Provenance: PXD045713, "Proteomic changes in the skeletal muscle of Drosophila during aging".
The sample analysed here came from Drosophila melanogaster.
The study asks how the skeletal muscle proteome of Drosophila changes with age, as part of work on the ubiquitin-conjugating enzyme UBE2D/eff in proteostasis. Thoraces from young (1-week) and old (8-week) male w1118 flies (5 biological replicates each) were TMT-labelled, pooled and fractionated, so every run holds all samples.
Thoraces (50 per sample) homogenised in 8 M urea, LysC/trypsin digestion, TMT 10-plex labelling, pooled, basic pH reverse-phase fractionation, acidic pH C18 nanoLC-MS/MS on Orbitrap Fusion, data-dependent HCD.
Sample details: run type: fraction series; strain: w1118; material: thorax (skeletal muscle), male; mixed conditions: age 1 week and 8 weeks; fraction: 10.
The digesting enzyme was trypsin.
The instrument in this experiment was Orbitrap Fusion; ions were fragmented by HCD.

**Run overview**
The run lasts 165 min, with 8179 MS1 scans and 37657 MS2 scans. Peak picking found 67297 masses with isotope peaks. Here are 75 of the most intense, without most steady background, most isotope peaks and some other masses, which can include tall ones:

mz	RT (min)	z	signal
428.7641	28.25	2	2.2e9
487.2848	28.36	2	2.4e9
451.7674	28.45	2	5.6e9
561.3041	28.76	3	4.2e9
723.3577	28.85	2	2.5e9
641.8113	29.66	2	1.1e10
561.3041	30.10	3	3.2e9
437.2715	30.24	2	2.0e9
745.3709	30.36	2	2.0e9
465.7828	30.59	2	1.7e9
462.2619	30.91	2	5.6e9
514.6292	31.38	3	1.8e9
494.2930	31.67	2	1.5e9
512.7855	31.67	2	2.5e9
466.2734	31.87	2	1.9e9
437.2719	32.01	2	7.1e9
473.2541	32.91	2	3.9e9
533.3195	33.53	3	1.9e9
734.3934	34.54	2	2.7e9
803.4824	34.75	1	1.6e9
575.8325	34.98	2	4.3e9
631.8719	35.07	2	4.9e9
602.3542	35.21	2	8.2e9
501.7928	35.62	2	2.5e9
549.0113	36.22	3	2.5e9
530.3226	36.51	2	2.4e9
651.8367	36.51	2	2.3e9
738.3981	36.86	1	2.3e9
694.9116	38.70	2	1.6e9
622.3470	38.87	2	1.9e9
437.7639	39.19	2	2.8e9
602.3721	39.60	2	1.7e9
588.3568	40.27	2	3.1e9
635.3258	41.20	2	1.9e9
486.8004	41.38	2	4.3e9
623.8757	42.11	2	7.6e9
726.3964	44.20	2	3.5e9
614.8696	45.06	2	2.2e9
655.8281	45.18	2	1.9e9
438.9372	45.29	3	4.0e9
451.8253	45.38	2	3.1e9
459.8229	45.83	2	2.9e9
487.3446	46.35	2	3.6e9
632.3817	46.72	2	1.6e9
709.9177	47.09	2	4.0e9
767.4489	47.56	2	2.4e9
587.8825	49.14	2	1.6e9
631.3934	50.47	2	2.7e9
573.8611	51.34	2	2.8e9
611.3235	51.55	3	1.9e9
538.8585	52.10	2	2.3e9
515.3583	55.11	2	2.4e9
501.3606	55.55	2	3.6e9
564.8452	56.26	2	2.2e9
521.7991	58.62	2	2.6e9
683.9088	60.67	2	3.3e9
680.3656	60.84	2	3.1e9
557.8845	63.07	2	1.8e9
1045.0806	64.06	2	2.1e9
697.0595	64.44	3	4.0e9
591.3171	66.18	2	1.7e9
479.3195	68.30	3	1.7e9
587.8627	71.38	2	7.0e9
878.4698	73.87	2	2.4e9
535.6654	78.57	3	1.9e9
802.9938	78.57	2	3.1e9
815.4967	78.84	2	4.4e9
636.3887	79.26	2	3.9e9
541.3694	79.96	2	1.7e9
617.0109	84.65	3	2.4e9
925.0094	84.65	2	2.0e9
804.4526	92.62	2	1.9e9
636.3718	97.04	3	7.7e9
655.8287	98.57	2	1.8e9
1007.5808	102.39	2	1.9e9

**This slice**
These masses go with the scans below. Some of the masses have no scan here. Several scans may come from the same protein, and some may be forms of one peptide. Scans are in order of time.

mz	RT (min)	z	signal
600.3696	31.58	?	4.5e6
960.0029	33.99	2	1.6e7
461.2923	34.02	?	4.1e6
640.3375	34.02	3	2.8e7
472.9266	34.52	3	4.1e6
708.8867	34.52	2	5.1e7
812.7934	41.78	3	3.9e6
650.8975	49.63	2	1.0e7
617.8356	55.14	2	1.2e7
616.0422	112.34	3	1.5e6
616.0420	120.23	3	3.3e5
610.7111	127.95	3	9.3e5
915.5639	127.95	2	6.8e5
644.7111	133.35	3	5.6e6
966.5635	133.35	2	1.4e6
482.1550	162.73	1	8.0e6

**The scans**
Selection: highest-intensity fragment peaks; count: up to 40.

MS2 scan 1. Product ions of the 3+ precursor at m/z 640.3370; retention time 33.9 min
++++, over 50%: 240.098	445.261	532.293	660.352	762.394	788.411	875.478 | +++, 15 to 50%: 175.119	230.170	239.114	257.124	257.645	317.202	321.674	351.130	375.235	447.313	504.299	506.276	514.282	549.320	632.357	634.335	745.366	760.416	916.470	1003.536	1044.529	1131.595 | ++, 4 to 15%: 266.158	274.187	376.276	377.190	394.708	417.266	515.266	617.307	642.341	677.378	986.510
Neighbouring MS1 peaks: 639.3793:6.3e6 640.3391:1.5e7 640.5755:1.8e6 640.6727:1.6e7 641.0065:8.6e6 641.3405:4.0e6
Peak identities:
175.119,y1
274.187,y2
375.235,y3
506.276,y4
634.335,y5
762.394,y6
875.478,y7
1003.536,y8
1131.595,y9
317.202,b1
445.261,b2
532.293,b3
660.352,b4
788.411,b5
916.470,b6
1044.529,b7
617.307,y5-NH3
745.366,y6-NH3
986.510,y8-NH3
514.282,b3-H2O
515.266,b3-NH3
642.341,b4-H2O
417.266,a2
504.299,a3
632.357,a4
760.416,a5
257.124,int QQ
230.170,cleaved tag
Suggested sequence: [TMT6plex]-SQSQQQQIQQMTVR - very strong, 99%
Protein: Muscle-specific protein 300 kDa (Msp300, M9MRD1)

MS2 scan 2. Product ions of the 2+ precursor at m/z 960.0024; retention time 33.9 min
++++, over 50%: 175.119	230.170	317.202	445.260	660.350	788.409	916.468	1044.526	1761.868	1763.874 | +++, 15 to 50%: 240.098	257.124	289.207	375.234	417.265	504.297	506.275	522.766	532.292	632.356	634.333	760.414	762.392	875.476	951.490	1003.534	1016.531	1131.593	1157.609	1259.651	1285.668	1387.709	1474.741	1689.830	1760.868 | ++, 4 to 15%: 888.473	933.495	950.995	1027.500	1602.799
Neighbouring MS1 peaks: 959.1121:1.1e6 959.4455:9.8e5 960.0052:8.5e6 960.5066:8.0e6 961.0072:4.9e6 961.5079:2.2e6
The same neutral mass as scan 1, in a different charge state and at about the same time. Recurring here: that scan's y1, y3, y4, y5, y6, y7, y8 and y9.
Peak identities:
175.119,y1
375.234,y3
506.275,y4
634.333,y5
762.392,y6
875.476,y7
1003.534,y8
1131.593,y9
1259.651,y10
1387.709,y11
1474.741,y12
1602.799,y13
317.202,b1
445.260,b2
532.292,b3
660.350,b4
788.409,b5
916.468,b6
1044.526,b7
1157.609,b8
1285.668,b9
1027.500,b7-NH3
289.207,a1
417.265,a2
504.297,a3
632.356,a4
760.414,a5
888.473,a6
1016.531,a7
950.995,parent-H2O 2+
951.490,parent-NH3 2+
257.124,int QQ
230.170,cleaved tag
Suggested sequence: [TMT6plex]-SQSQQQQIQQMTVR - very strong, 99%
Protein: Muscle-specific protein 300 kDa (Msp300, M9MRD1)

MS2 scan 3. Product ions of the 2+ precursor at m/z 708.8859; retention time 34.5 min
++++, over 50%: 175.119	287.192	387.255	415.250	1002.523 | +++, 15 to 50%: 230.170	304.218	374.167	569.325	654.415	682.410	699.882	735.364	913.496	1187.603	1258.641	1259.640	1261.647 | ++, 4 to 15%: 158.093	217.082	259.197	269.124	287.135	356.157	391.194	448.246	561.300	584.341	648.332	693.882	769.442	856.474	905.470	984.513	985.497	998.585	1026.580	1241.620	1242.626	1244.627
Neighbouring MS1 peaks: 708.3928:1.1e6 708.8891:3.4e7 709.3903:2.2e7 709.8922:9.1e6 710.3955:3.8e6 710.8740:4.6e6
Peak identities:
175.119,y1
391.194,y3
561.300,y5
648.332,y6
735.364,y7
905.470,y9
1002.523,y10
287.192,b1
415.250,b2
569.325,b4
682.410,b5
769.442,b6
856.474,b7
913.496,b8
1026.580,b9
158.093,y1-NH3
287.135,y2-NH3
374.167,y3-NH3
984.513,y10-H2O
985.497,y10-NH3
259.197,a1
387.255,a2
654.415,a5
998.585,a9
699.882,parent-H2O 2+
217.082,int SE
230.170,cleaved tag
Suggested sequence: [TMT6plex]-GQPGLSSGLSER - very strong, 99%
Protein: Muscle-specific protein 300 kDa (Msp300, M9MRD1)

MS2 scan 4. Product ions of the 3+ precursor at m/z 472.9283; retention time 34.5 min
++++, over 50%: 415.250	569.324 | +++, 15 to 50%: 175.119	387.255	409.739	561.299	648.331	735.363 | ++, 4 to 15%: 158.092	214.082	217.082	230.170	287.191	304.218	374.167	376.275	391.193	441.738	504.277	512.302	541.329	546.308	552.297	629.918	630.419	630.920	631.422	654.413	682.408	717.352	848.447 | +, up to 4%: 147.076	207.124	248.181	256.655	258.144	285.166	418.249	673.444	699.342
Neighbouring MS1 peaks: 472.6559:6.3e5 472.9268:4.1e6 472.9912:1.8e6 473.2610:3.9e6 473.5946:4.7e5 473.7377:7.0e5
Same neutral mass as scan 3, at another charge and at about the same time. Shared peaks include scan 3's b2, b4, b5, y1, y3, y5, y6 and y7.
Peak identities:
175.119,y1
391.193,y3
504.277,y4
561.299,y5
648.331,y6
735.363,y7
848.447,y8
287.191,b1
415.250,b2
512.302,b3
569.324,b4
682.408,b5
158.092,y1-NH3
374.167,y3-NH3
717.352,y7-H2O
552.297,b4-NH3
387.255,a2
541.329,a4
654.413,a5
217.082,int SE
258.144,int GLS
230.170,cleaved tag
Suggested sequence: [TMT6plex]-GQPGLSSGLSER - very strong, 99%
Protein: Muscle-specific protein 300 kDa (Msp300, M9MRD1)

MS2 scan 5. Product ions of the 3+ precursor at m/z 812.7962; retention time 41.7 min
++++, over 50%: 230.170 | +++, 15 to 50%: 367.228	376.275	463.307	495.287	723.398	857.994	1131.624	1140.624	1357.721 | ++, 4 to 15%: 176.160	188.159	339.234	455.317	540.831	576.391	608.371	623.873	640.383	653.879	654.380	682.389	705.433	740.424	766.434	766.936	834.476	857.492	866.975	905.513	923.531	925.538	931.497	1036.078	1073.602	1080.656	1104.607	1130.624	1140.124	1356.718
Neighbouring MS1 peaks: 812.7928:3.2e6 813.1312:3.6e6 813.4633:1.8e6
Peak identities:
376.275,y1
463.307,y2
576.391,y3
705.433,y4
834.476,y5
905.513,y6
1073.602,y8
1130.624,y9
1356.718,y11
857.492,y12 2+
367.228,b1
495.287,b2
608.371,b3
723.398,b4
1080.656,b5
540.831,b5 2+
653.879,b7 2+
682.389,b8 2+
766.434,b10 2+
339.234,a1
455.317,int K[TMT6plex]P
230.170,cleaved tag
654.380,b7 2+ 13C
766.936,b10 2+ 13C
857.994,y12 2+ 13C
1131.624,y9 13C
1357.721,y11 13C
Suggested sequence: [TMT6plex]-HQLDK[TMT6plex]PEGPAAEELSK[TMT6plex] - very strong, 99%
Protein: Muscle-specific protein 300 kDa (Msp300, M9MRD1)

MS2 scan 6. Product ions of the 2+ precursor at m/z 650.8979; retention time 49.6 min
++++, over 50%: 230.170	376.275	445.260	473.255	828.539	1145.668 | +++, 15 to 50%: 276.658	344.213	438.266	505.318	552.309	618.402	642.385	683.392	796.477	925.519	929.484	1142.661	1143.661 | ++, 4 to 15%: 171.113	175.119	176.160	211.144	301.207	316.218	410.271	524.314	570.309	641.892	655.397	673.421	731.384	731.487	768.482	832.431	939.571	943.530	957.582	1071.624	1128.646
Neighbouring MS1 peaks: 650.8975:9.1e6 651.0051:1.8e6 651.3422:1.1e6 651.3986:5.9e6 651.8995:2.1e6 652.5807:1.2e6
Peak identities:
376.275,y1
505.318,y2
618.402,y3
731.487,y4
828.539,y5
957.582,y6
344.213,b1
473.255,b2
570.309,b3
683.392,b4
796.477,b5
925.519,b6
939.571,y6-H2O
316.218,a1
445.260,a2
655.397,a4
768.482,a5
641.892,parent-H2O 2+
642.385,parent-NH3 2+
211.144,int PL
230.170,cleaved tag
Suggested sequence: [TMT6plex]-NEPLIEK[TMT6plex] - very strong, 99%
Protein: a variant or close relative of Muscle-specific protein 300 kDa (Msp300, M9MRD1)

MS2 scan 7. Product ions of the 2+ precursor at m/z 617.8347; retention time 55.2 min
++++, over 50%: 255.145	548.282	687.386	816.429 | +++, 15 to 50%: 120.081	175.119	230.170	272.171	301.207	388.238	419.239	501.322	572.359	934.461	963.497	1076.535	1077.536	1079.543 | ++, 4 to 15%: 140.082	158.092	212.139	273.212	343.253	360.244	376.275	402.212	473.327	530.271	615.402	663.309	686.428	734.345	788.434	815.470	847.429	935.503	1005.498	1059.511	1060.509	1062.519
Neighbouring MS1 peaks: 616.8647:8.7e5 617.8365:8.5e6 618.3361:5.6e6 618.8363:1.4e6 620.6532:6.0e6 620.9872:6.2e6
Peak identities:
175.119,y1
272.171,y2
419.239,y3
548.282,y4
663.309,y5
734.345,y6
847.429,y7
934.461,y8
301.207,b1
388.238,b2
501.322,b3
572.359,b4
687.386,b5
816.429,b6
963.497,b7
158.092,y1-NH3
255.145,y2-NH3
402.212,y3-NH3
530.271,y4-H2O
273.212,a1
360.244,a2
473.327,a3
788.434,a6
935.503,a7
120.081,F immonium
230.170,cleaved tag
Suggested sequence: [TMT6plex]-ASLADEFPR - very strong, 99%
Protein: Muscle-specific protein 300 kDa (Msp300, M9MRD1)

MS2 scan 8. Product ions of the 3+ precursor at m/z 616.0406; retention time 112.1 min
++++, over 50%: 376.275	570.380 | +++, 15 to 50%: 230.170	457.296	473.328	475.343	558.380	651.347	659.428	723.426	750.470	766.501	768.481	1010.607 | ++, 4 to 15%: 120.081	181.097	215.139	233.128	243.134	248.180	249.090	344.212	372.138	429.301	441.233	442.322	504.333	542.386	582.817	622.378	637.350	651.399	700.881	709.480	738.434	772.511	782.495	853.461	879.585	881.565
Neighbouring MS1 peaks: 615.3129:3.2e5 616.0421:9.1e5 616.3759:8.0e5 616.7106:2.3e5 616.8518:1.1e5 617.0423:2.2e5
Peak identities:
376.275,y1
475.343,y2
622.378,y3
723.426,y4
344.212,b1
457.296,b2
570.380,b3
768.481,b5
881.565,b6
1010.607,b7
558.380,y3-CH4SO
659.428,y4-CH4SO
772.511,y5-CH4SO
750.470,b5-H2O
429.301,a2
542.386,a3
215.139,int TI
243.134,int IE
249.090,int TM[Oxidation]
441.233,int PTIE
230.170,cleaved tag
Suggested sequence: [TMT6plex]-NLIPTIEITM[Oxidation]VK[TMT6plex] - very strong, 99%
Protein: Muscle-specific protein 300 kDa (Msp300, M9MRD1)

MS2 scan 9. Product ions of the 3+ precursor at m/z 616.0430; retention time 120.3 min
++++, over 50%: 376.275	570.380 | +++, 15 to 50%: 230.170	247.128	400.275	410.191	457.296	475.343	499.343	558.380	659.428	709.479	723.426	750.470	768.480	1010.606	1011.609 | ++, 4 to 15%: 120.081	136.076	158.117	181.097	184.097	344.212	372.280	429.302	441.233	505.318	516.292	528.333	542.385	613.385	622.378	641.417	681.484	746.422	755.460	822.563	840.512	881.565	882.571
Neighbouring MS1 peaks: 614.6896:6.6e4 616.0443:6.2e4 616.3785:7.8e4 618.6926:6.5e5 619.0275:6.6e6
The same precursor as scan 8, but 8 min later. The peaks in common include that scan's b3, b5, b6, b7, y1, y2, y3 and y4.
Peak identities:
376.275,y1
475.343,y2
622.378,y3
723.426,y4
344.212,b1
457.296,b2
570.380,b3
768.480,b5
881.565,b6
1010.606,b7
558.380,y3-CH4SO
659.428,y4-CH4SO
750.470,b5-H2O
429.302,a2
542.385,a3
441.233,int PTIE
230.170,cleaved tag
882.571,b6 13C
1011.609,b7 13C
Suggested sequence: [TMT6plex]-NLIPTIEITM[Oxidation]VK[TMT6plex] - very strong, 99%
Protein: Muscle-specific protein 300 kDa (Msp300, M9MRD1)

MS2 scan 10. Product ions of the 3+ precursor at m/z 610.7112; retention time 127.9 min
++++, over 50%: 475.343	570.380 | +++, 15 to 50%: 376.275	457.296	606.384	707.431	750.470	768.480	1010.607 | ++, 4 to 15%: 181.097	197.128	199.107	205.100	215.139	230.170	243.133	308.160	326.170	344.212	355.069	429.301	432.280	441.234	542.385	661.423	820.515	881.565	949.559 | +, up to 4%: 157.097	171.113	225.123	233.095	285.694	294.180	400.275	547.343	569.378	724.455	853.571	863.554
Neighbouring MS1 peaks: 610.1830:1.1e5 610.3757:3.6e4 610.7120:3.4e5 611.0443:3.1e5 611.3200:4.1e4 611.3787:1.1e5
Compared with scan 8, this peptide measures about 15.99 Da lighter. Shared peaks include that scan's b1, b2, b3, b5, b6, b7, y1 and y2. Moved by the same mass: that scan's y3 to 606.384, y4 to 707.431.
Peak identities:
376.275,y1
475.343,y2
606.384,y3
707.431,y4
820.515,y5
949.559,y6
344.212,b1
457.296,b2
570.380,b3
768.480,b5
881.565,b6
1010.607,b7
750.470,b5-H2O
863.554,b6-H2O
429.301,a2
542.385,a3
853.571,a6
171.113,int PT-CO
181.097,int PT-H2O
197.128,int TI-H2O
199.107,int PT
205.100,int TM-CO
215.139,int TI
225.123,int IE-H2O
233.095,int TM
243.133,int IE
441.234,int PTIE
230.170,cleaved tag
Suggested sequence: [TMT6plex]-NLIPTIEITMVK[TMT6plex] - very strong, 99%
Protein: Muscle-specific protein 300 kDa (Msp300, M9MRD1)

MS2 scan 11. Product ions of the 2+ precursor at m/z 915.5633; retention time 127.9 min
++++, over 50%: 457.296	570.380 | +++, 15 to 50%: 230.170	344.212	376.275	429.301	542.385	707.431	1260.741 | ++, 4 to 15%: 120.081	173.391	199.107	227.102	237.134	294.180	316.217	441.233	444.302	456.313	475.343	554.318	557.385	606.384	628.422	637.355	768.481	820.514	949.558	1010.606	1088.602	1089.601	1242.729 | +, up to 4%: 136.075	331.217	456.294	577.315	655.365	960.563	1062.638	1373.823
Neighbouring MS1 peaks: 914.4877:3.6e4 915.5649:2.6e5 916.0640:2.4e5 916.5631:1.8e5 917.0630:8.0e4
Same neutral mass as scan 10, in a different charge state and at about the same time. The peaks in common include that scan's b5, b7, y1, y2, y3, y4, y5 and y6.
Peak identities:
376.275,y1
475.343,y2
606.384,y3
707.431,y4
820.514,y5
949.558,y6
1062.638,y7
1260.741,y9
1373.823,y10
344.212,b1
457.296,b2
570.380,b3
768.481,b5
1010.606,b7
1242.729,y9-H2O
316.217,a1
429.301,a2
542.385,a3
199.107,int PT
441.233,int PTIE
554.318,int PTIEI
655.365,int PTIEIT
230.170,cleaved tag
Suggested sequence: [TMT6plex]-NLIPTIEITMVK[TMT6plex] - very strong, 99%
Protein: Muscle-specific protein 300 kDa (Msp300, M9MRD1)

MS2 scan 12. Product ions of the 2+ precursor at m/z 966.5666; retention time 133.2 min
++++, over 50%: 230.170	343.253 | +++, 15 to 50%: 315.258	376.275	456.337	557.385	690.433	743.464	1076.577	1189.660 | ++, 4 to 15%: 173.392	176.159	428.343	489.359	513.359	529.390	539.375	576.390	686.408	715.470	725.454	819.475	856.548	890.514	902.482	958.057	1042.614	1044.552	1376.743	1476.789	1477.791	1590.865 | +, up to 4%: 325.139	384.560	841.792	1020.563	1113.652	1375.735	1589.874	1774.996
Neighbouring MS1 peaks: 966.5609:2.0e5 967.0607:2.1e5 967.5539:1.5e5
Peak identities:
376.275,y1
489.359,y2
576.390,y3
690.433,y4
819.475,y5
890.514,y6
1076.577,y8
1189.660,y9
1375.735,y10
1476.789,y11
1589.874,y12
343.253,b1
456.337,b2
557.385,b3
743.464,b4
856.548,b5
1042.614,b7
1113.652,b8
539.375,b3-H2O
725.454,b4-H2O
315.258,a1
428.343,a2
529.390,a3
715.470,a4
958.057,parent-NH3 2+
230.170,cleaved tag
1477.791,y11 13C
1590.865,y12 13C
Suggested sequence: [TMT6plex]-LITWLGEAENSLK[TMT6plex] - very strong, 99%
Protein: Muscle-specific protein 300 kDa (Msp300, M9MRD1)

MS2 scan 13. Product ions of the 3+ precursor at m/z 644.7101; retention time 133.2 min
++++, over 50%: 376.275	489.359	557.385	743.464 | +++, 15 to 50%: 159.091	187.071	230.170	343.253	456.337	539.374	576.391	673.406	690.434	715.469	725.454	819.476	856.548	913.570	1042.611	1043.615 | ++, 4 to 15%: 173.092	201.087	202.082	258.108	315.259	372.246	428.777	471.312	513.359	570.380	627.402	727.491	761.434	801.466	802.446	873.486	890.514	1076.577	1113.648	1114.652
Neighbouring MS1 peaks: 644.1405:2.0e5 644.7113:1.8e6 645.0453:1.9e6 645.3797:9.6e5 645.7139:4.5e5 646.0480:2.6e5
Same neutral mass as scan 12, in a different charge state and at about the same time. The peaks in common include that scan's b8, y1, y2, y3, y4, y5, y6 and y8.
Peak identities:
376.275,y1
489.359,y2
576.391,y3
690.434,y4
819.476,y5
890.514,y6
1076.577,y8
343.253,b1
456.337,b2
557.385,b3
743.464,b4
856.548,b5
913.570,b6
1042.611,b7
1113.648,b8
673.406,y4-NH3
801.466,y5-H2O
802.446,y5-NH3
873.486,y6-NH3
539.374,b3-H2O
725.454,b4-H2O
315.259,a1
715.469,a4
173.092,int EA-CO
187.071,int GE
201.087,int EA
202.082,int NS
258.108,int GEA
159.091,W immonium
230.170,cleaved tag
1043.615,b7 13C
1114.652,b8 13C
Suggested sequence: [TMT6plex]-LITWLGEAENSLK[TMT6plex] - very strong, 99%
Protein: Muscle-specific protein 300 kDa (Msp300, M9MRD1)

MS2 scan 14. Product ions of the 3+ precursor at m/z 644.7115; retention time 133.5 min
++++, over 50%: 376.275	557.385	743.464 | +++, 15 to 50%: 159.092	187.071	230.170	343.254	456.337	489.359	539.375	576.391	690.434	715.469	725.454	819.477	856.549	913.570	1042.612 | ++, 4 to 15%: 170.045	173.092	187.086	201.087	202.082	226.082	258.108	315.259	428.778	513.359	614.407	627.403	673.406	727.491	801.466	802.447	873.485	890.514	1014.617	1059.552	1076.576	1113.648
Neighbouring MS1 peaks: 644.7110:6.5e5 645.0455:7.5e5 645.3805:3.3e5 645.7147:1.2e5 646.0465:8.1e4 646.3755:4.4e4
The same precursor as scan 13 and at about the same time. Shared peaks include scan 13's b8, y1, y2, y3, y4, y5, y6 and y8.
Peak identities:
376.275,y1
489.359,y2
576.391,y3
690.434,y4
819.477,y5
890.514,y6
1076.576,y8
343.254,b1
456.337,b2
557.385,b3
743.464,b4
856.549,b5
913.570,b6
1042.612,b7
1113.648,b8
673.406,y4-NH3
801.466,y5-H2O
802.447,y5-NH3
873.485,y6-NH3
1059.552,y8-NH3
539.375,b3-H2O
725.454,b4-H2O
315.259,a1
715.469,a4
1014.617,a7
173.092,int EA-CO
187.071,int GE
201.087,int EA
202.082,int NS
258.108,int GEA
159.092,W immonium
230.170,cleaved tag
Suggested sequence: [TMT6plex]-LITWLGEAENSLK[TMT6plex] - very strong, 99%
Protein: Muscle-specific protein 300 kDa (Msp300, M9MRD1)

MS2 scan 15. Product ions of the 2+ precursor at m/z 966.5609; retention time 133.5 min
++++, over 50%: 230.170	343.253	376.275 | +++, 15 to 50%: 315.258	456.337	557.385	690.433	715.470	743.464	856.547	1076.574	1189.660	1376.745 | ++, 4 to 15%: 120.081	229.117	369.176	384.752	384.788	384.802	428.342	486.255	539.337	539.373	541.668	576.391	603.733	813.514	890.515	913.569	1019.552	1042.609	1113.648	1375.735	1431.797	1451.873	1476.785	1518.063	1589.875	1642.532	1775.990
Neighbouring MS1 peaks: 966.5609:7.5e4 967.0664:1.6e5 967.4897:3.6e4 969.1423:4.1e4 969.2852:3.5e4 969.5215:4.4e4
Same neutral mass as scan 13, at another charge and at about the same time. Recurring here: scan 13's b6, b7, b8, y1, y3, y4, y6 and y8.
Peak identities:
376.275,y1
576.391,y3
690.433,y4
890.515,y6
1019.552,y7
1076.574,y8
1189.660,y9
1375.735,y10
1476.785,y11
1589.875,y12
343.253,b1
456.337,b2
557.385,b3
743.464,b4
856.547,b5
913.569,b6
1042.609,b7
1113.648,b8
539.373,b3-H2O
315.258,a1
428.342,a2
715.470,a4
230.170,cleaved tag
Suggested sequence: [TMT6plex]-LITWLGEAENSLK[TMT6plex] - very strong, 99%
Protein: Muscle-specific protein 300 kDa (Msp300, M9MRD1)

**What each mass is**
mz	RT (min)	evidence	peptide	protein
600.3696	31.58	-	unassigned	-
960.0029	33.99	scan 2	[TMT6plex]-SQSQQQQIQQMTVR	Msp300
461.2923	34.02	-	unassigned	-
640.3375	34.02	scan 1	[TMT6plex]-SQSQQQQIQQMTVR	Msp300
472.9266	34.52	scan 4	[TMT6plex]-GQPGLSSGLSER	Msp300
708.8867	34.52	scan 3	[TMT6plex]-GQPGLSSGLSER	Msp300
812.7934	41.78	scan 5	[TMT6plex]-HQLDK[TMT6plex]PEGPAAEELSK[TMT6plex]	Msp300
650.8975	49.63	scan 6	[TMT6plex]-NEPLIEK[TMT6plex]	a variant or close relative of Msp300
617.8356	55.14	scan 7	[TMT6plex]-ASLADEFPR	Msp300
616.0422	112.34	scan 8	[TMT6plex]-NLIPTIEITM[Oxidation]VK[TMT6plex]	Msp300
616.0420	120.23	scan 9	[TMT6plex]-NLIPTIEITM[Oxidation]VK[TMT6plex]	Msp300
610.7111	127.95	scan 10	[TMT6plex]-NLIPTIEITMVK[TMT6plex]	Msp300
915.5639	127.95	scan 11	[TMT6plex]-NLIPTIEITMVK[TMT6plex]	Msp300
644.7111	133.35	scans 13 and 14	[TMT6plex]-LITWLGEAENSLK[TMT6plex]	Msp300
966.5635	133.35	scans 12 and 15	[TMT6plex]-LITWLGEAENSLK[TMT6plex]	Msp300
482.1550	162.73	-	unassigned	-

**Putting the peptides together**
- Scans 1, 2, 3, 4, 5, 6, 7, 8, 9, 10, 11, 12, 13, 14 and 15: 7 peptides of Muscle-specific protein 300 kDa (Msp300, M9MRD1) or of its close relatives.